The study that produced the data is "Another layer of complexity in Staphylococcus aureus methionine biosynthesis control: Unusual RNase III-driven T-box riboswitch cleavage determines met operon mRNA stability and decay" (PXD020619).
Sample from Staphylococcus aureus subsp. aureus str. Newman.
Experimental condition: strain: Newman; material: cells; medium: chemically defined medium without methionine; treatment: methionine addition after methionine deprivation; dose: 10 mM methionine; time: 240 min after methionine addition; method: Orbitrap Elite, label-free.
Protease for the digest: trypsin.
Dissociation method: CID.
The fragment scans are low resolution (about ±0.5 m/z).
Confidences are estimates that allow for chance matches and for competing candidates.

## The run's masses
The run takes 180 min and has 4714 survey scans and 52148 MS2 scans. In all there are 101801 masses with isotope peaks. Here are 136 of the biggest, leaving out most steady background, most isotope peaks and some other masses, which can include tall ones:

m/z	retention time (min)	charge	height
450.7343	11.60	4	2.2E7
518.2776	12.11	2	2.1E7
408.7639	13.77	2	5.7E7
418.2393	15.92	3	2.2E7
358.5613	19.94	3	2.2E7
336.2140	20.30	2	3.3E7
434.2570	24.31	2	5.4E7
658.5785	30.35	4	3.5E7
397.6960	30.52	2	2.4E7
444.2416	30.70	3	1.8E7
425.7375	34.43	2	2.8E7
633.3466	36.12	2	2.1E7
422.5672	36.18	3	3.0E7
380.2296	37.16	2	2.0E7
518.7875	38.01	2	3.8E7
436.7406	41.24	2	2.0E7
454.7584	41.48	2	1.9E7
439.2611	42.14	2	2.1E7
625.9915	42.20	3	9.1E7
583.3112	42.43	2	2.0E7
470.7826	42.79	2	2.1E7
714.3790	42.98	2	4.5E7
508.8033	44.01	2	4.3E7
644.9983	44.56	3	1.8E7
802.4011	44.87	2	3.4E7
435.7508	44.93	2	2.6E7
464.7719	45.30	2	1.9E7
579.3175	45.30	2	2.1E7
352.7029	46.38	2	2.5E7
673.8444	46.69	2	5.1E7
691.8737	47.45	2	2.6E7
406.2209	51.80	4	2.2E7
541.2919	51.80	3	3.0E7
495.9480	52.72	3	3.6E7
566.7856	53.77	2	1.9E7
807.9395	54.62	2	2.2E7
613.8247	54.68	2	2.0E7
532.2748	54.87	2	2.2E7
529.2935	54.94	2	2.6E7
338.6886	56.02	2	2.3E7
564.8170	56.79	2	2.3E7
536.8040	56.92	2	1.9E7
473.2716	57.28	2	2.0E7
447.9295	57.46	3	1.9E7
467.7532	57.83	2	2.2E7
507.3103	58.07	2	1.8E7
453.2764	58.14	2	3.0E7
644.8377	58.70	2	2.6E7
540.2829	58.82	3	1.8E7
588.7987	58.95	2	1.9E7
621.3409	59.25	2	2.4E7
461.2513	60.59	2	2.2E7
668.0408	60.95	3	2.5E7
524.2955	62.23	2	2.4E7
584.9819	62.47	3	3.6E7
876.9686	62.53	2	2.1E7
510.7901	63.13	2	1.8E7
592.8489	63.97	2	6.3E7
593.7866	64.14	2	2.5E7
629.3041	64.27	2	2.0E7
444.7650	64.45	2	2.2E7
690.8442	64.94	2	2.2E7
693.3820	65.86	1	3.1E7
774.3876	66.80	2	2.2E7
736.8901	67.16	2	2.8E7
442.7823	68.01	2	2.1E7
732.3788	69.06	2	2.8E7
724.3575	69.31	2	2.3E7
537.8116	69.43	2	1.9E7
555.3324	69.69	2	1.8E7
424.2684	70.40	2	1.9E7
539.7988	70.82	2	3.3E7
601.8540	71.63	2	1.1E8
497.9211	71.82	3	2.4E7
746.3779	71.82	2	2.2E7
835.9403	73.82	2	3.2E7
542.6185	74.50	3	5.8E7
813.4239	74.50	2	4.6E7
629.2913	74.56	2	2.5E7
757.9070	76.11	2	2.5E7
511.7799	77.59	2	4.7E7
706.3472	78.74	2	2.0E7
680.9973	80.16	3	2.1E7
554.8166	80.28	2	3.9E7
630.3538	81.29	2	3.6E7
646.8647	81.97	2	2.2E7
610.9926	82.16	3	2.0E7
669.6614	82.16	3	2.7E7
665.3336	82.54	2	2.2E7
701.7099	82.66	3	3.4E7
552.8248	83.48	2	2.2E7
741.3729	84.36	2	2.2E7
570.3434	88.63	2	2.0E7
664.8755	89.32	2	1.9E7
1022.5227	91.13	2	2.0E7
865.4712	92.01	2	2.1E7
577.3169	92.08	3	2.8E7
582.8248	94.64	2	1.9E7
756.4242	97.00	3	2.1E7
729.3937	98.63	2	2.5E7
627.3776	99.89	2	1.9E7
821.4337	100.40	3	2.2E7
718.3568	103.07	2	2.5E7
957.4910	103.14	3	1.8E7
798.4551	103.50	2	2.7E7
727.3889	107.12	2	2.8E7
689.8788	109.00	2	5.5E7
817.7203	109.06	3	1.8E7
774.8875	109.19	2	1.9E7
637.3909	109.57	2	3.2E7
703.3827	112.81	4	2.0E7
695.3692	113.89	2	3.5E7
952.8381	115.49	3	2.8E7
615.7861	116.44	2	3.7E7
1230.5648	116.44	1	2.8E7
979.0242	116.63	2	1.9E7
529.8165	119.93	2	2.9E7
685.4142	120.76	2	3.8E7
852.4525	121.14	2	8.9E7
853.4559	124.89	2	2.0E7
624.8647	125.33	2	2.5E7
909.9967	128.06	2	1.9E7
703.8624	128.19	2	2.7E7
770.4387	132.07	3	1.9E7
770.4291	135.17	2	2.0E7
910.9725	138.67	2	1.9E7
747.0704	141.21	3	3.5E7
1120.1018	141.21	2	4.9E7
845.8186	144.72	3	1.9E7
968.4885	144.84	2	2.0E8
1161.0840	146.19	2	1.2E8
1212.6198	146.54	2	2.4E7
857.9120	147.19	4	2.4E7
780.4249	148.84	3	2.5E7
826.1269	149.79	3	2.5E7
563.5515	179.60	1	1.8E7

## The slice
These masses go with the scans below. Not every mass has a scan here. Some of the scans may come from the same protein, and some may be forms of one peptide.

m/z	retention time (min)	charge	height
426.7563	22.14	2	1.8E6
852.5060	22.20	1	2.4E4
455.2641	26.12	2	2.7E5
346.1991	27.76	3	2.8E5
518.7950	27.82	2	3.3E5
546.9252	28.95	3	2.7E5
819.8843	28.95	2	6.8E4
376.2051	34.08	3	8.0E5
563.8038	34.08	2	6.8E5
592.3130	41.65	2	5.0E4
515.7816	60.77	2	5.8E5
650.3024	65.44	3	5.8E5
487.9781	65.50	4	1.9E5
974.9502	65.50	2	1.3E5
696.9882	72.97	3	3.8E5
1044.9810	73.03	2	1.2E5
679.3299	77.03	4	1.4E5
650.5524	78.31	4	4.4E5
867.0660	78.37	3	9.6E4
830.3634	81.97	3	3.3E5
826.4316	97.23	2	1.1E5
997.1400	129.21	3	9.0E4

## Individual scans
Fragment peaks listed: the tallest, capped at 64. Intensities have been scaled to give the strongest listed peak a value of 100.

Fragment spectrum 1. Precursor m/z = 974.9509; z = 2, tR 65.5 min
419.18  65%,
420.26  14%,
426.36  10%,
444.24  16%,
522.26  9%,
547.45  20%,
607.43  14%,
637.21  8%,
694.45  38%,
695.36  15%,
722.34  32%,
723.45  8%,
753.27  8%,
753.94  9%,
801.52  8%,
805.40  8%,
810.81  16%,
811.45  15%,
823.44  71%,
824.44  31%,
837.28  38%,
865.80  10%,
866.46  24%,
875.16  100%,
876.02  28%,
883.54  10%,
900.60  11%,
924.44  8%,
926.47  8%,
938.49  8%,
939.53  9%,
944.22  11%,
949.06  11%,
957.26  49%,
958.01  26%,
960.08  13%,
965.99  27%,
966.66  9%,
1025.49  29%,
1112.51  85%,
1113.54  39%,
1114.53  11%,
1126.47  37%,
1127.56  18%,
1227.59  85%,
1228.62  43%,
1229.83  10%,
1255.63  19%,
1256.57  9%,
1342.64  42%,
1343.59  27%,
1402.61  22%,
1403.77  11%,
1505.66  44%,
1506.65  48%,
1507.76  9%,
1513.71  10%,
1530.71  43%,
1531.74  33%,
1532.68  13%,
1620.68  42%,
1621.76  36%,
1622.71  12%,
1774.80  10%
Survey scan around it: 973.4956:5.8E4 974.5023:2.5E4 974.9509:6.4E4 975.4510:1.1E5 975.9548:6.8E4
Best hit: SIKDYDDSSDEFKPFR
How sure: 99%
Alternatives: n/a
Fragment assignments: 419.18 (y_3) | 420.26 (y_3 13C) | 426.36 (b_4-H2O) | 444.24 (b_4) | 547.45 (y_4) | 607.43 (b_5) | 694.45 (y_5) | 695.36 (y_5 13C) | 722.34 (b_6) | 723.45 (b_6 13C) | 753.27 (y_12²⁺) | 805.40 (y_6-H2O) | 810.81 (y_13²⁺) | 823.44 (y_6) | 824.44 (y_6 13C) | 837.28 (b_7) | 875.16 (y_14²⁺) | 924.44 (b_8) | 938.49 (y_7) | 965.99 (precursor-H2O²⁺) | 1025.49 (y_8) | 1112.51 (y_9) | 1113.54 (y_9 13C) | 1126.47 (b_10) | 1127.56 (b_10 13C) | 1227.59 (y_10) | 1228.62 (y_10 13C) | 1255.63 (b_11) | 1256.57 (b_11 13C) | 1342.64 (y_11) | 1343.59 (y_11 13C) | 1402.61 (b_12) | 1403.77 (b_12 13C) | 1505.66 (y_12) | 1506.65 (y_12 13C) | 1513.71 (b_13-NH3) | 1530.71 (b_13) | 1531.74 (b_13 13C) | 1620.68 (y_13) | 1621.76 (y_13 13C) | 1774.80 (b_15)

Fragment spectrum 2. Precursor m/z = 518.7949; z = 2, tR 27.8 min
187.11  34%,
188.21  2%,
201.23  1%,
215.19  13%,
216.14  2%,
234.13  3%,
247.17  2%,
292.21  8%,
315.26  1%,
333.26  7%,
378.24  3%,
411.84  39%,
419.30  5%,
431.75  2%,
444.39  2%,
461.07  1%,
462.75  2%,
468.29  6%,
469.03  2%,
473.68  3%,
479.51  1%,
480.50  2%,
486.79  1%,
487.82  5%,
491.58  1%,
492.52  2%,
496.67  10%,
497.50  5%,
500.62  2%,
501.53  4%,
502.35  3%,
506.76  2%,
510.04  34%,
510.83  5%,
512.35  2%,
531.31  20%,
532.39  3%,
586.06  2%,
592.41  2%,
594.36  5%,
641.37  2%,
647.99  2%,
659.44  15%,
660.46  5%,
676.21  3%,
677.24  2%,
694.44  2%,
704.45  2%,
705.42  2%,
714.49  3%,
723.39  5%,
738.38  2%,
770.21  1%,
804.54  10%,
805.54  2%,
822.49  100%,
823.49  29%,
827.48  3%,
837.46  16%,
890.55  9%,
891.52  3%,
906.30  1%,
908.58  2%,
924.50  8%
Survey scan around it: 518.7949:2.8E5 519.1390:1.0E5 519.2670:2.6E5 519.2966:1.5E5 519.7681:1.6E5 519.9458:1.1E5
Best hit: TIYKPTWK
How sure: 99%
Alternatives: n/a
Fragment assignments: 187.11 (a_2) | 215.19 (b_2) | 333.26 (y_2) | 378.24 (b_3) | 411.84 (y_6²⁺) | 468.29 (y_7²⁺) | 510.04 (precursor-H2O²⁺) | 531.31 (y_4) | 532.39 (y_4 13C) | 641.37 (y_5-H2O) | 659.44 (y_5) | 660.46 (y_5 13C) | 704.45 (b_6) | 804.54 (y_6-H2O) | 822.49 (y_6) | 823.49 (y_6 13C) | 890.55 (b_7) | 891.52 (b_7 13C)

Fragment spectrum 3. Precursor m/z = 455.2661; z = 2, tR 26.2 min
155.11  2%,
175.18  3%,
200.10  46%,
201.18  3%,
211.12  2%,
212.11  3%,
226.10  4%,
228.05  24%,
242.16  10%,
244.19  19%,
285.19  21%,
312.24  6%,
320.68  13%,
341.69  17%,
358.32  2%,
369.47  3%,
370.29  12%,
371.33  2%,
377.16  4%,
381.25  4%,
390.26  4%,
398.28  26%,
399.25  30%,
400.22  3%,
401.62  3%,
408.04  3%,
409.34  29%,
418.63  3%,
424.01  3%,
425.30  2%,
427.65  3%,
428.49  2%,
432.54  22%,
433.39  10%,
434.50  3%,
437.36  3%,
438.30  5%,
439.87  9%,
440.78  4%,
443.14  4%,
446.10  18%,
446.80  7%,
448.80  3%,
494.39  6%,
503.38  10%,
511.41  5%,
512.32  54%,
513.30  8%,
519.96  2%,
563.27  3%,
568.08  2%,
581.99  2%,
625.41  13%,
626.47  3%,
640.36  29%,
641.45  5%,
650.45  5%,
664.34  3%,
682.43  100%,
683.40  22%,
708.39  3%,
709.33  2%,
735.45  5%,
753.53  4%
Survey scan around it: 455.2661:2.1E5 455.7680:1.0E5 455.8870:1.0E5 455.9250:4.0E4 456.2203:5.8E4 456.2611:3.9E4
Best hit: (cam)-GLGIISHR
How sure: 70%
Alternatives: n/a
Fragment assignments: 175.18 (y_1) | 200.10 (a_2) | 228.05 (b_2) | 285.19 (b_3) | 312.24 (y_2) | 341.69 (y_6²⁺) | 370.29 (a_4) | 398.28 (b_4) | 399.25 (y_3) | 400.22 (y_3 13C) | 446.10 (precursor-H2O²⁺) | 511.41 (b_5) | 512.32 (y_4) | 513.30 (y_4 13C) | 625.41 (y_5) | 626.47 (y_5 13C) | 682.43 (y_6) | 683.40 (y_6 13C) | 735.45 (b_7)

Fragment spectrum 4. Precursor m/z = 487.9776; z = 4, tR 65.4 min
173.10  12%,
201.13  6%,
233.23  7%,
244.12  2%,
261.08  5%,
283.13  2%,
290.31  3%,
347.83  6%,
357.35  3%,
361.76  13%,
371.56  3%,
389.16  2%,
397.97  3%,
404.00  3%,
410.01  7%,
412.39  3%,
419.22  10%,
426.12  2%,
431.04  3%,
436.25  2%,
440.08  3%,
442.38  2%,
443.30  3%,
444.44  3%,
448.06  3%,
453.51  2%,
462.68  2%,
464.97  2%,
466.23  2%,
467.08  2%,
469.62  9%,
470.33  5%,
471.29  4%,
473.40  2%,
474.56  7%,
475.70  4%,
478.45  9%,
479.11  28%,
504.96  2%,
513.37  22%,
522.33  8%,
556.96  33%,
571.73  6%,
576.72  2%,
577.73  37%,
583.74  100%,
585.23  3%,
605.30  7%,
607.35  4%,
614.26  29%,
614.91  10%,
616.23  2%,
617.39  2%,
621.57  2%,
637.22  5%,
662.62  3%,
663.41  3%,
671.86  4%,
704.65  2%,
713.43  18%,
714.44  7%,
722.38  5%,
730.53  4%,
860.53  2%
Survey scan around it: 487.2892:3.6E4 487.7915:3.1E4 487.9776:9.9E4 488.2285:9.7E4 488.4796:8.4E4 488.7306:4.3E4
The same neutral mass as scan 1, in a different charge state and at about the same time. The peaks in common include that scan's b_5, b_6 and y_3.
Best hit: SIKDYDDSSDEFKPFR
How sure: 99%
Alternatives: n/a
Fragment assignments: 173.10 (a_2) | 201.13 (b_2) | 361.76 (b_6²⁺) | 419.22 (y_3) | 462.68 (b_8²⁺) | 469.62 (y_7²⁺) | 513.37 (y_8²⁺) | 556.96 (y_9²⁺) | 577.73 (y_14-H2O³⁺) | 583.74 (y_14³⁺) | 607.35 (b_5) | 614.26 (y_10²⁺) | 671.86 (y_11²⁺) | 722.38 (b_6)

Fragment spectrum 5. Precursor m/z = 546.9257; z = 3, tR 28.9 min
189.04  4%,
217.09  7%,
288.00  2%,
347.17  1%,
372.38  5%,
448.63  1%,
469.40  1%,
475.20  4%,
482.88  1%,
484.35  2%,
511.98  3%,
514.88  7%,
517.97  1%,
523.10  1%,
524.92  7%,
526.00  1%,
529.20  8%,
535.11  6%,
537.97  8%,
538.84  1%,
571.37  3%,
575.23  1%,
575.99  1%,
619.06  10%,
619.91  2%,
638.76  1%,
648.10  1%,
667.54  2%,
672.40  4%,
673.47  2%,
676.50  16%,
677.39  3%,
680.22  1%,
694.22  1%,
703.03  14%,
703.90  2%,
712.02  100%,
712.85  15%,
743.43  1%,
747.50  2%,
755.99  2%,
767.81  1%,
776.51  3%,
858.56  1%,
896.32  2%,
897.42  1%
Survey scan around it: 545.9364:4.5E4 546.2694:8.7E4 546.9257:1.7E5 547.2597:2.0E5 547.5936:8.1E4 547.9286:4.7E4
Best hit: SEADSYKDATSHLSK
How sure: 99%
Alternatives: n/a
Fragment assignments: 189.04 (a_2) | 372.38 (y_7²⁺) | 571.37 (y_5) | 619.06 (y_11²⁺) | 672.40 (y_6) | 673.47 (y_6 13C) | 676.50 (y_12²⁺) | 703.03 (y_13-H2O²⁺ or b_13²⁺) | 712.02 (y_13²⁺) | 776.51 (y_14²⁺) | 896.32 (b_8) | 897.42 (b_8 13C)

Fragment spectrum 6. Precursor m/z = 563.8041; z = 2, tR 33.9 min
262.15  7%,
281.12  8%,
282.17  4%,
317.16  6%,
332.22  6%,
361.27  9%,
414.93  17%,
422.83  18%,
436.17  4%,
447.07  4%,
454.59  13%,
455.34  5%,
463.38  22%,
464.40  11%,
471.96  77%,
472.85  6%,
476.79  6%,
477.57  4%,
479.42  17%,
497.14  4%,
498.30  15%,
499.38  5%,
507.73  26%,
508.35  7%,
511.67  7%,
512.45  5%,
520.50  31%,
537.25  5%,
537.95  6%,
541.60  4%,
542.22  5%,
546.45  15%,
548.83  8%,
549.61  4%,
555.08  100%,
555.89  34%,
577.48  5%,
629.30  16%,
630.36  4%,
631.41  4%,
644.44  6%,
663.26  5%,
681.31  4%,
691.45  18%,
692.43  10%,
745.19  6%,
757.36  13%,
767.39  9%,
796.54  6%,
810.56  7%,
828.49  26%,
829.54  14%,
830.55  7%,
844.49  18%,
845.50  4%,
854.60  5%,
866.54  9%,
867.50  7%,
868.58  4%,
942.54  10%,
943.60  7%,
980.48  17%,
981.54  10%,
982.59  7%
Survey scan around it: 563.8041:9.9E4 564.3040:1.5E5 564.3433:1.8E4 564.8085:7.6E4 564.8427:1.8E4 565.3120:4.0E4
Best hit: SPNHNLFGIK
How sure: 99%
Alternatives: n/a
Fragment assignments: 281.12 (b_3-H2O) | 317.16 (y_3) | 414.93 (y_7²⁺) | 436.17 (b_4) | 471.96 (y_8²⁺) | 520.50 (y_9²⁺) | 555.08 (precursor-H2O²⁺) | 577.48 (y_5) | 663.26 (b_6) | 691.45 (y_6) | 692.43 (y_6 13C) | 828.49 (y_7) | 829.54 (y_7 13C) | 942.54 (y_8) | 943.60 (y_8 13C) | 980.48 (b_9) | 981.54 (b_9 13C)

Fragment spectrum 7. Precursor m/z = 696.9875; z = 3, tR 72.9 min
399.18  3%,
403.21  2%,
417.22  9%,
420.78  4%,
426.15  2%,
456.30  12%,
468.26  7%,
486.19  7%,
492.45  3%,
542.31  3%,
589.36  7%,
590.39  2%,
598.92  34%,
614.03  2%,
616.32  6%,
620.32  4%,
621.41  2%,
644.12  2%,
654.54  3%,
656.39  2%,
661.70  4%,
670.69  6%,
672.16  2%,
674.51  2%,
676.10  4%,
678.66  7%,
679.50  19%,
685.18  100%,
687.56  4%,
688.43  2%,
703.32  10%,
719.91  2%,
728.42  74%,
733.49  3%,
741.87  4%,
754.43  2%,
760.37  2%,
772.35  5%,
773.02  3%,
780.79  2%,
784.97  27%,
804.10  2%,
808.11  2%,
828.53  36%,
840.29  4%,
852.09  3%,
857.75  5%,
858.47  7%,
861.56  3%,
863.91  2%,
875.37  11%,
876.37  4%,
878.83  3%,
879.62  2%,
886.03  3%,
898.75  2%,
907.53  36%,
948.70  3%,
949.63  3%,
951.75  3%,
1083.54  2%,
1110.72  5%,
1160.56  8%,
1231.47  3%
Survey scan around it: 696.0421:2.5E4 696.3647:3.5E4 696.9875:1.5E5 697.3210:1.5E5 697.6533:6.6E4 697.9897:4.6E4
Best hit: QFGTSISGDLGDAHNWNNR
How sure: 99%
Alternatives: n/a
Fragment assignments: 403.21 (y_3) | 417.22 (b_4-NH3) | 456.30 (y_7²⁺) | 542.31 (y_9²⁺) | 589.36 (y_4) | 590.39 (y_4 13C) | 598.92 (y_10²⁺) | 656.39 (y_11²⁺) | 685.18 (y_12²⁺ or y_5-H2O) | 703.32 (y_5) | 728.42 (y_13²⁺) | 760.37 (b_8-H2O) | 784.97 (y_14²⁺) | 828.53 (y_15²⁺) | 840.29 (y_6) | 875.37 (b_9-H2O) | 907.53 (y_17²⁺) | 1083.54 (y_9) | 1160.56 (b_12-H2O)

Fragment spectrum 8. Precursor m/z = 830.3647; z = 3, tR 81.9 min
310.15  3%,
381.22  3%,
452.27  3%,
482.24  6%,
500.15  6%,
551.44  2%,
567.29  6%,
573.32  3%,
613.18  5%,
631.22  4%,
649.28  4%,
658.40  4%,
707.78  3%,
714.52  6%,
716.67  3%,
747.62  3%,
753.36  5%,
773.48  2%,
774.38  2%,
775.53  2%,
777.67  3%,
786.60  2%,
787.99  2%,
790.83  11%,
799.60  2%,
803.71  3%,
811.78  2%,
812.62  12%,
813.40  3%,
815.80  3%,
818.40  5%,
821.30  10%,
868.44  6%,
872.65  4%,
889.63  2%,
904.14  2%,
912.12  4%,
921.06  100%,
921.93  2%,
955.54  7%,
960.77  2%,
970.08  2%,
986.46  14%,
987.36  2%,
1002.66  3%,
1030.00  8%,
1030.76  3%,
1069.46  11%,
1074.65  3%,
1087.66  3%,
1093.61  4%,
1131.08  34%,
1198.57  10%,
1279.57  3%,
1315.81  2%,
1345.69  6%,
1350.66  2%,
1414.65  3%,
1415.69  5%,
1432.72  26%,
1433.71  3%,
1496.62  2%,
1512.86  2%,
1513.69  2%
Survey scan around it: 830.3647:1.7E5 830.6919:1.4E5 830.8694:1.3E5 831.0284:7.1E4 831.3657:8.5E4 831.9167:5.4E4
Best hit: EVSDSMPYPHGQC(cam)TWYVYNR
How sure: 90%
Alternatives: n/a
Fragment assignments: 452.27 (y_3) | 500.15 (b_5-H2O) | 551.44 (y_4) | 631.22 (b_6-H2O) | 649.28 (b_6) | 714.52 (y_5) | 790.83 (y_12²⁺) | 872.65 (y_13²⁺) | 921.06 (y_14²⁺) | 986.46 (y_15²⁺) | 1030.00 (y_16²⁺) | 1087.66 (y_17²⁺) | 1131.08 (y_18²⁺)

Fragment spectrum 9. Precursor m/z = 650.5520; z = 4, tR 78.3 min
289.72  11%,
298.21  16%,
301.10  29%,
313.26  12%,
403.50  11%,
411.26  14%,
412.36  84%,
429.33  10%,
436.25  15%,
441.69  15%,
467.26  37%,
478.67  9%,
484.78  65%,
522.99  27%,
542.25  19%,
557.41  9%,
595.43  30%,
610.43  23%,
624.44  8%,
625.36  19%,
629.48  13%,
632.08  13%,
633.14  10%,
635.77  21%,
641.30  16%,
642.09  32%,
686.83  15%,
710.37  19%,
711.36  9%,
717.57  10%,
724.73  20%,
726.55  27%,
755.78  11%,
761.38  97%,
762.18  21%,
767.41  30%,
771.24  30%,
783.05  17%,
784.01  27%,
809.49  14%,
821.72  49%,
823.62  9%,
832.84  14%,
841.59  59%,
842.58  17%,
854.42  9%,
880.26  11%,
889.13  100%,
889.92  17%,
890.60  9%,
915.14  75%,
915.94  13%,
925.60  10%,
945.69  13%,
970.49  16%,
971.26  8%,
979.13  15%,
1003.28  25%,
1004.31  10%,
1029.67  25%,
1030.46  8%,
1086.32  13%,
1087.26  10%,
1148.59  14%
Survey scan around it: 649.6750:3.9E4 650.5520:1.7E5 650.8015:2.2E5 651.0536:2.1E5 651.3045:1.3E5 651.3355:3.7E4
Best hit: HYQLTQFDDERMPDLDKYER
How sure: 99%
Alternatives: n/a
Fragment assignments: 298.21 (y_4²⁺) | 301.10 (b_2) | 412.36 (y_6²⁺) | 429.33 (b_3) | 467.26 (y_3) | 484.78 (y_11³⁺) | 542.25 (b_4) | 595.43 (y_4) | 710.37 (y_5) | 711.36 (y_5 13C) | 717.57 (b_11²⁺ or y_11-H2O²⁺) | 726.55 (y_11²⁺) | 767.41 (y_18³⁺) | 771.24 (b_6) | 783.05 (b_12²⁺) | 784.01 (y_12²⁺) | 821.72 (y_19³⁺) | 841.59 (y_13²⁺) | 889.13 (b_14²⁺) | 915.14 (y_14²⁺) | 945.69 (b_15²⁺) | 979.13 (y_15²⁺) | 1003.28 (b_16²⁺) | 1029.67 (y_16²⁺) | 1086.32 (y_17²⁺)

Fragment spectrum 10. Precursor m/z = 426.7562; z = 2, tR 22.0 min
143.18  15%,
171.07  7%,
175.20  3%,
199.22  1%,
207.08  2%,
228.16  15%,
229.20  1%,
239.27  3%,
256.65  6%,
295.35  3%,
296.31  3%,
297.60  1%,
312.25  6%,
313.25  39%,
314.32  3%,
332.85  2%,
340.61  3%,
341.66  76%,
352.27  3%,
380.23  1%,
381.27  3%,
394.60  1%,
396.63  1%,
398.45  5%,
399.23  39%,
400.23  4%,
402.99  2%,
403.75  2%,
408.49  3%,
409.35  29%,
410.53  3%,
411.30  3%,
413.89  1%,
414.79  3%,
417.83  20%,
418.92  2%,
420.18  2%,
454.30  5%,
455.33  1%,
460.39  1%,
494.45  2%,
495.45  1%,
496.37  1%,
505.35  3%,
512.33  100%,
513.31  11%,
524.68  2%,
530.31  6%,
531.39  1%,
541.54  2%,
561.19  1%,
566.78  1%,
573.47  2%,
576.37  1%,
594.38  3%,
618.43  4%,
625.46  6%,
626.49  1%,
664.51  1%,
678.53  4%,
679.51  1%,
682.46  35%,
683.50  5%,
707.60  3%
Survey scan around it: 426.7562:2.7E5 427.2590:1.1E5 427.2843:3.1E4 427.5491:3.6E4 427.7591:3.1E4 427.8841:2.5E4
Best hit: GLGIISHR
How sure: 99%
Alternatives: n/a
Fragment assignments: 143.18 (a_2) | 175.20 (y_1) | 228.16 (b_3) | 312.25 (y_2) | 313.25 (y_5²⁺) | 341.66 (y_6²⁺) | 381.27 (y_3-H2O) | 398.45 (y_7²⁺) | 399.23 (y_3) | 400.23 (y_3 13C) | 417.83 (precursor-H2O²⁺) | 454.30 (b_5) | 455.33 (b_5 13C) | 512.33 (y_4) | 513.31 (y_4 13C) | 625.46 (y_5) | 626.49 (y_5 13C) | 678.53 (b_7) | 679.51 (b_7 13C) | 682.46 (y_6) | 683.50 (y_6 13C)

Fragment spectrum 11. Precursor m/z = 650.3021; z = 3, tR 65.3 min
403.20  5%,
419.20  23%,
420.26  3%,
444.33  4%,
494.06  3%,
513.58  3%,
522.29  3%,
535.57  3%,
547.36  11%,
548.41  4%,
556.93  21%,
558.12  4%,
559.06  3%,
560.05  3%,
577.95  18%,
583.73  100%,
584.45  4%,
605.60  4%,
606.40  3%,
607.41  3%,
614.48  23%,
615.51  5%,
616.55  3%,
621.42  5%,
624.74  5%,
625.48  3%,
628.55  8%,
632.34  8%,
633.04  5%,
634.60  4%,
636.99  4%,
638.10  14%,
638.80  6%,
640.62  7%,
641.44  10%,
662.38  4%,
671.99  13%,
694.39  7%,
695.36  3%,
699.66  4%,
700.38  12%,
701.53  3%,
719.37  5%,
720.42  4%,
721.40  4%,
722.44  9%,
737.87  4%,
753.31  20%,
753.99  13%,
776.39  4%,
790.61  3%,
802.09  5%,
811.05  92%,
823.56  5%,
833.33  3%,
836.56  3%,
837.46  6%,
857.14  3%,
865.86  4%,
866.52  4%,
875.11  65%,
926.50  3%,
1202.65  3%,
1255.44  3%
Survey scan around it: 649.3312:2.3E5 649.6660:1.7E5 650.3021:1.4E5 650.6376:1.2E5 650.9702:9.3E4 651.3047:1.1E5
The same neutral mass as scan 1, at another charge and at about the same time. Recurring here: scan 1's b_7, b_11, y_3, y_4, y_6, y_12²⁺, y_13²⁺ and y_14²⁺.
Best hit: SIKDYDDSSDEFKPFR
How sure: 99%
Alternatives: n/a
Fragment assignments: 419.20 (y_3) | 420.26 (y_3 13C) | 444.33 (b_4) | 547.36 (y_4) | 548.41 (y_4 13C) | 556.93 (y_9²⁺) | 577.95 (y_14-H2O³⁺ or y_14-NH3³⁺) | 583.73 (y_14³⁺) | 607.41 (b_5) | 614.48 (y_10²⁺) | 671.99 (y_11²⁺) | 722.44 (b_6) | 753.31 (y_12²⁺) | 811.05 (y_13²⁺) | 823.56 (y_6) | 837.46 (b_7) | 875.11 (y_14²⁺) | 1255.44 (b_11)

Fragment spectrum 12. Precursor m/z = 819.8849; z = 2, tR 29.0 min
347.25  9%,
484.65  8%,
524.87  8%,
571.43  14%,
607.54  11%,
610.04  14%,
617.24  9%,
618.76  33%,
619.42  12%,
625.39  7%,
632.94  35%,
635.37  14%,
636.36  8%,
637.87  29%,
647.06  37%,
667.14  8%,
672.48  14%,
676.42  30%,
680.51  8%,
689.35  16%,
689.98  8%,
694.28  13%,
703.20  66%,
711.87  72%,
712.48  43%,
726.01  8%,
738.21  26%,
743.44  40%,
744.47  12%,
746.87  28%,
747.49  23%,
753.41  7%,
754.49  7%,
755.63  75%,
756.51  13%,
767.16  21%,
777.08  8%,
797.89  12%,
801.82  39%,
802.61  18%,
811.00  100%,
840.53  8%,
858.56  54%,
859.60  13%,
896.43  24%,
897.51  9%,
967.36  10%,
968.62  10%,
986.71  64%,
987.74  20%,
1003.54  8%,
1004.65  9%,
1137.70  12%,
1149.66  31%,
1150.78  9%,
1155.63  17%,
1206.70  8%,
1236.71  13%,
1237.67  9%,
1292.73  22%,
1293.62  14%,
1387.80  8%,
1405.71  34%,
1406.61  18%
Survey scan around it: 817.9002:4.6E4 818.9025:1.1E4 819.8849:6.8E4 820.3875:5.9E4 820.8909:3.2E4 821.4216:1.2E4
Same neutral mass as scan 5, at another charge and at about the same time. Shared peaks include scan 5's b_8, y_5, y_6, y_11²⁺, y_12²⁺ and y_13²⁺.
Best hit: SEADSYKDATSHLSK
How sure: 99%
Alternatives: n/a
Fragment assignments: 347.25 (y_3) | 571.43 (y_5) | 610.04 (y_11-H2O²⁺) | 618.76 (y_11²⁺) | 625.39 (a_6) | 635.37 (b_6-H2O) | 636.36 (b_6-H2O 13C) | 647.06 (b_12²⁺) | 672.48 (y_6) | 676.42 (y_12²⁺) | 711.87 (y_13²⁺) | 743.44 (y_7) | 744.47 (y_7 13C) | 746.87 (b_14²⁺) | 753.41 (a_7) | 811.00 (precursor-H2O²⁺) | 840.53 (y_8-H2O) | 858.56 (y_8) | 859.60 (y_8 13C) | 896.43 (b_8) | 897.51 (b_8 13C) | 967.36 (b_9) | 968.62 (y_9-H2O) | 986.71 (y_9) | 987.74 (y_9 13C) | 1149.66 (y_10) | 1150.78 (y_10 13C) | 1155.63 (b_11) | 1236.71 (y_11) | 1237.67 (y_11 13C) | 1292.73 (b_12) | 1293.62 (b_12 13C) | 1387.80 (b_13-H2O) | 1405.71 (b_13) | 1406.61 (b_13 13C)

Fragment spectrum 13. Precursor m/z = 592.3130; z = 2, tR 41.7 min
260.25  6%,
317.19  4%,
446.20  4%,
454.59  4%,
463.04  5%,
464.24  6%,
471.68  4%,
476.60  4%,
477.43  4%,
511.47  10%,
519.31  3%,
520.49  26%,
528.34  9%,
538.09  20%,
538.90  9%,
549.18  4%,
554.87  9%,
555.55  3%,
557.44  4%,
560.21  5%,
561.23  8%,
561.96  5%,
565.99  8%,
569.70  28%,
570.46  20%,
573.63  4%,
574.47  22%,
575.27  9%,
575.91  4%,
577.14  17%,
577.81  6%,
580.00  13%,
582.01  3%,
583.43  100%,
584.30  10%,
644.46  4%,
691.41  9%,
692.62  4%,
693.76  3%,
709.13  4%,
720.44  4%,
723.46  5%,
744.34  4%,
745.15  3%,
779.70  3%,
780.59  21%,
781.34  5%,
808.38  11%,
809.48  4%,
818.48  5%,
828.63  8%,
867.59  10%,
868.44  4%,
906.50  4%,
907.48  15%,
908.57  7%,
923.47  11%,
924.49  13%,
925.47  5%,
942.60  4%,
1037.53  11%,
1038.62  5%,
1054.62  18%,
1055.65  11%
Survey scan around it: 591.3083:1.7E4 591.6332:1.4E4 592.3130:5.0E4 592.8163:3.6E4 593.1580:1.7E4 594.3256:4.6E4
Against scan 6, the neutral mass is about 57.02 Da heavier. The peaks in common include scan 6's y_3, y_6, y_7, y_8 and y_9²⁺. Shifted by that mass: scan 6's b_6 to 720.44, b_9 to 1037.53.
Best hit: (cam)-SPNHNLFGIK
How sure: 70%
Alternatives: n/a
Fragment assignments: 260.25 (y_2) | 317.19 (y_3) | 446.20 (y_4-H2O) | 464.24 (y_4) | 520.49 (y_9²⁺) | 583.43 (precursor-H2O²⁺) | 691.41 (y_6) | 720.44 (b_6) | 828.63 (y_7) | 906.50 (b_8-H2O) | 907.48 (b_8-NH3) | 908.57 (b_8-NH3 13C) | 924.49 (b_8) | 942.60 (y_8) | 1037.53 (b_9) | 1038.62 (b_9 13C)

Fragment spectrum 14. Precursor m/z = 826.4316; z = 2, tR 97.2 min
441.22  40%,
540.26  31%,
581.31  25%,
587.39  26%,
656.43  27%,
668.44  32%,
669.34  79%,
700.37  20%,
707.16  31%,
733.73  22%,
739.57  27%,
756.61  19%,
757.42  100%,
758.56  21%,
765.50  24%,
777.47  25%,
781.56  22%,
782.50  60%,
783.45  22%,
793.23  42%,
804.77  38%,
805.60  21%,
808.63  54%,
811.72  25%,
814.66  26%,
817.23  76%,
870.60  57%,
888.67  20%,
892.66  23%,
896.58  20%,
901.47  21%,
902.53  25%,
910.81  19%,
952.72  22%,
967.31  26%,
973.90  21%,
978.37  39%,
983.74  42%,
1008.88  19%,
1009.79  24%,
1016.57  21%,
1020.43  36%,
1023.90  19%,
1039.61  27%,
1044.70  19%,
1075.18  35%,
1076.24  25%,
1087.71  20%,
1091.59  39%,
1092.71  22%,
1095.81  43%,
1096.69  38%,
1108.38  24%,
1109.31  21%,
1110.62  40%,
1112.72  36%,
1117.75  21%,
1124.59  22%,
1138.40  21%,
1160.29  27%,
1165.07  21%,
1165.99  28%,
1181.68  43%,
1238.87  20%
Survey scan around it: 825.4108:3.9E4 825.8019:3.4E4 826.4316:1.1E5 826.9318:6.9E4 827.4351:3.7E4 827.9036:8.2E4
Best hit: TINAAAAEELSYITGK
How sure: 90%
Alternatives: n/a
Fragment assignments: 581.31 (y_5) | 668.44 (y_6) | 781.56 (y_7) | 817.23 (precursor-H2O²⁺) | 1039.61 (y_9) | 1110.62 (y_10) | 1181.68 (y_11)

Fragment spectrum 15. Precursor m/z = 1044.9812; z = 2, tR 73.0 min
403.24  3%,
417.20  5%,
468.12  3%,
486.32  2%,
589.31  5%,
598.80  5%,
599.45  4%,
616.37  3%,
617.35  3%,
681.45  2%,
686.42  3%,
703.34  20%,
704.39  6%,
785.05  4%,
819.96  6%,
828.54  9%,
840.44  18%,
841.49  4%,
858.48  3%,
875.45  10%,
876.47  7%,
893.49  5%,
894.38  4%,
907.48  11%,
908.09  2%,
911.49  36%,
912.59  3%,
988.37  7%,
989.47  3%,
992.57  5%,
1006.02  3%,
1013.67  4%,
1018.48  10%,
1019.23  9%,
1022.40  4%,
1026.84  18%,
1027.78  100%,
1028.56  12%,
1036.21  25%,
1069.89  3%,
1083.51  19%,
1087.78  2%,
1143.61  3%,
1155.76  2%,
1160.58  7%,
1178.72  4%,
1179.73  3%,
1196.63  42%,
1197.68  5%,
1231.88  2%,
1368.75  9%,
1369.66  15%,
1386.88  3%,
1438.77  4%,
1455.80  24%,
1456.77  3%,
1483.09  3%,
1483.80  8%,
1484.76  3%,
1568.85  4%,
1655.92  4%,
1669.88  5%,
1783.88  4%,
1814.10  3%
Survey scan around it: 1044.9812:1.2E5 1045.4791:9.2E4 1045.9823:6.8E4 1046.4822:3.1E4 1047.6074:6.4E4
The same neutral mass as scan 7, at another charge and at about the same time. Recurring here: scan 7's y_4, y_5, y_6, y_9, y_10²⁺, y_14²⁺, y_15²⁺ and y_17²⁺.
Best hit: QFGTSISGDLGDAHNWNNR
How sure: 99%
Alternatives: n/a
Fragment assignments: 403.24 (y_3) | 417.20 (b_4-NH3) | 589.31 (y_4) | 598.80 (y_10²⁺) | 616.37 (b_6-H2O) | 617.35 (b_6-NH3) | 686.42 (y_5-NH3) | 703.34 (y_5) | 785.05 (y_14²⁺) | 828.54 (y_15²⁺) | 840.44 (y_6) | 841.49 (y_6 13C) | 875.45 (b_9-H2O) | 907.48 (y_17²⁺) | 911.49 (y_7) | 912.59 (y_7 13C) | 1036.21 (precursor-H2O²⁺) | 1083.51 (y_9) | 1160.58 (b_12-H2O) | 1196.63 (y_10) | 1197.68 (y_10 13C) | 1368.75 (y_12) | 1369.66 (b_14-NH3) | 1455.80 (y_13) | 1456.77 (y_13 13C) | 1483.80 (b_15-NH3) | 1484.76 (b_15-NH3 13C) | 1568.85 (y_14) | 1655.92 (y_15) | 1669.88 (b_16-NH3) | 1783.88 (b_17-NH3)

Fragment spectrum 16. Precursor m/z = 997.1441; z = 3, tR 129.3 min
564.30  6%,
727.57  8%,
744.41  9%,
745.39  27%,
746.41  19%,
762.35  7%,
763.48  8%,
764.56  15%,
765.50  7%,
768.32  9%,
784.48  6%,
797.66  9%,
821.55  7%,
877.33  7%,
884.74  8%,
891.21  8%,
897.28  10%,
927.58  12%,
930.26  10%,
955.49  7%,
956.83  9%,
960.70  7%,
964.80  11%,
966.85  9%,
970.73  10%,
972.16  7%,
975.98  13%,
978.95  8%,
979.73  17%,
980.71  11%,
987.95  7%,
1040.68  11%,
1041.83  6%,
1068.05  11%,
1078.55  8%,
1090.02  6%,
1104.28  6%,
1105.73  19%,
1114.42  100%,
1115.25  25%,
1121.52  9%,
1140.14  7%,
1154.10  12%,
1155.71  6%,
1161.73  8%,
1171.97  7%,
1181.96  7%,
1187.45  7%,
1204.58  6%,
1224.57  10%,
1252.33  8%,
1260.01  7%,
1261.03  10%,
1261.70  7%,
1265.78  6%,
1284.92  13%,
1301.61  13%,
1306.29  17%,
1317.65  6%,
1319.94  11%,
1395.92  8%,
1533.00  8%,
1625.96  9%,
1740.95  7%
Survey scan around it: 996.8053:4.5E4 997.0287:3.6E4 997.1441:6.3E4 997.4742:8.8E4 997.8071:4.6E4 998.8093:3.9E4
Best hit: GAFEGNSVPFN(deam)TLEADGNQLYSINAGFR
How sure: 70%
Alternatives: GAFEGNSVPFNTLEADGNQLYSINAGFR isolated at M+1, probability 15%
Either deamidation, or the instrument picked a heavier isotope.
Fragment assignments under the best match: 564.30 (y_5) | 744.41 (b_8-H2O) | 745.39 (b_8-NH3) | 762.35 (b_8) | 763.48 (y_14²⁺) | 764.56 (y_7) | 765.50 (y_7 13C) | 768.32 (b_15²⁺) | 884.74 (y_16²⁺) | 927.58 (y_8) | 1040.68 (y_9) | 1041.83 (y_9 13C) | 1105.73 (y_20-H2O²⁺) | 1114.42 (y_20²⁺) | 1121.52 (b_11) | 1261.70 (b_24-H2O²⁺) | 1265.78 (y_11-NH3) | 1306.29 (b_25²⁺) | 1317.65 (b_13-H2O)

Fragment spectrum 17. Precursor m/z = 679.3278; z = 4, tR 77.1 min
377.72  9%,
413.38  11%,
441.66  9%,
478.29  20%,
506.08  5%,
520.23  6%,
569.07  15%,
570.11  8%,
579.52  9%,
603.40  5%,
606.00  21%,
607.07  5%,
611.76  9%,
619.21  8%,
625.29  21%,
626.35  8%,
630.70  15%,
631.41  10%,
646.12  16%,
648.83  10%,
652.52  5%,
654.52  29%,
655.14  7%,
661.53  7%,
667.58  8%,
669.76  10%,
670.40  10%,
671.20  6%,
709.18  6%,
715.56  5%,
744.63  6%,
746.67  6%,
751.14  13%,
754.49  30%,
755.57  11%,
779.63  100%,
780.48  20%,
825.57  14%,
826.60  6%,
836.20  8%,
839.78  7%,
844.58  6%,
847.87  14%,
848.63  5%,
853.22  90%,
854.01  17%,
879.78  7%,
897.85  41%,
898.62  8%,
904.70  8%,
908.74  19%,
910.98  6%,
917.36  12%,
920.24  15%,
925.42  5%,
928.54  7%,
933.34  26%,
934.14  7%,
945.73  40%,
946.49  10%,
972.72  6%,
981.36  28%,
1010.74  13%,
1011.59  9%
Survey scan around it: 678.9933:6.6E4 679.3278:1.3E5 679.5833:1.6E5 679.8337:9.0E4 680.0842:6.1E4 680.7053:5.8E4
Best hit: HAAVVFEAGQFGADQHYGHVAFVEK
How sure: 90%
Alternatives: n/a
Fragment assignments: 377.72 (b_7²⁺) | 413.38 (b_8²⁺) | 478.29 (b_5) | 579.52 (b_11²⁺) | 625.29 (b_6) | 626.35 (b_6 13C) | 715.56 (y_12²⁺) | 751.14 (y_13²⁺) | 754.49 (b_7) | 755.57 (b_7 13C) | 779.63 (y_14²⁺) | 825.57 (b_8) | 826.60 (b_8 13C) | 853.22 (y_15²⁺) | 917.36 (y_16²⁺) | 945.73 (y_17²⁺) | 981.36 (y_18²⁺) | 1010.74 (b_10) | 1011.59 (b_10 13C)

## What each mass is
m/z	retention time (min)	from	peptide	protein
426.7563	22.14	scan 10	GLGIISHR	N-acetylmuramoyl-L-alanine amidase domain protein (A0A0H3KJ61)
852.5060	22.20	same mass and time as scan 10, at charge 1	GLGIISHR	N-acetylmuramoyl-L-alanine amidase domain protein (A0A0H3KJ61)
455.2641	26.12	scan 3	(cam)-GLGIISHR (uncertain)	N-acetylmuramoyl-L-alanine amidase domain protein (A0A0H3KJ61), if the peptide is right
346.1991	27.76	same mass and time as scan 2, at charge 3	TIYKPTWK	N-acetylmuramoyl-L-alanine amidase domain protein (A0A0H3KJ61)
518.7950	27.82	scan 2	TIYKPTWK	N-acetylmuramoyl-L-alanine amidase domain protein (A0A0H3KJ61)
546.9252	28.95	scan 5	SEADSYKDATSHLSK	N-acetylmuramoyl-L-alanine amidase domain protein (A0A0H3KJ61)
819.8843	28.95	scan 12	SEADSYKDATSHLSK	N-acetylmuramoyl-L-alanine amidase domain protein (A0A0H3KJ61)
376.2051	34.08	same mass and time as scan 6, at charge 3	SPNHNLFGIK	N-acetylmuramoyl-L-alanine amidase domain protein (A0A0H3KJ61)
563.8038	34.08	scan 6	SPNHNLFGIK	N-acetylmuramoyl-L-alanine amidase domain protein (A0A0H3KJ61)
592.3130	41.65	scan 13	(cam)-SPNHNLFGIK (uncertain)	N-acetylmuramoyl-L-alanine amidase domain protein (A0A0H3KJ61), if the peptide is right
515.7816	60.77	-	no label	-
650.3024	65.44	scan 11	SIKDYDDSSDEFKPFR	N-acetylmuramoyl-L-alanine amidase domain protein (A0A0H3KJ61)
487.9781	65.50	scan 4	SIKDYDDSSDEFKPFR	N-acetylmuramoyl-L-alanine amidase domain protein (A0A0H3KJ61)
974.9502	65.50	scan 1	SIKDYDDSSDEFKPFR	N-acetylmuramoyl-L-alanine amidase domain protein (A0A0H3KJ61)
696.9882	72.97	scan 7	QFGTSISGDLGDAHNWNNR	N-acetylmuramoyl-L-alanine amidase domain protein (A0A0H3KJ61)
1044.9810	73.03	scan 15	QFGTSISGDLGDAHNWNNR	N-acetylmuramoyl-L-alanine amidase domain protein (A0A0H3KJ61)
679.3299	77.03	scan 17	HAAVVFEAGQFGADQHYGHVAFVEK	N-acetylmuramoyl-L-alanine amidase domain protein (A0A0H3KJ61)
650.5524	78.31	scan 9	HYQLTQFDDERMPDLDKYER	N-acetylmuramoyl-L-alanine amidase domain protein (A0A0H3KJ61)
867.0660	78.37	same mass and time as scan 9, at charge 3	HYQLTQFDDERMPDLDKYER	N-acetylmuramoyl-L-alanine amidase domain protein (A0A0H3KJ61)
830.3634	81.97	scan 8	EVSDSMPYPHGQC(cam)TWYVYNR	N-acetylmuramoyl-L-alanine amidase domain protein (A0A0H3KJ61)
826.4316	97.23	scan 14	TINAAAAEELSYITGK	N-acetylmuramoyl-L-alanine amidase domain protein (A0A0H3KJ61)
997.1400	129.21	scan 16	GAFEGNSVPFN(deam)TLEADGNQLYSINAGFR (uncertain)	N-acetylmuramoyl-L-alanine amidase domain protein (A0A0H3KJ61)

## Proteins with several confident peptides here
- Scans 1, 2, 4, 5, 6, 7, 8, 9, 10, 11, 12, 14, 15, 16 and 17: 11 peptides of N-acetylmuramoyl-L-alanine amidase domain protein (NWMN_2543, A0A0H3KJ61). These scans cover residues 363-400, 425-447, 465-520, 523-541, 556-580 and 596-619 of its 619 residues. Scans 3 and 13 may belong here too.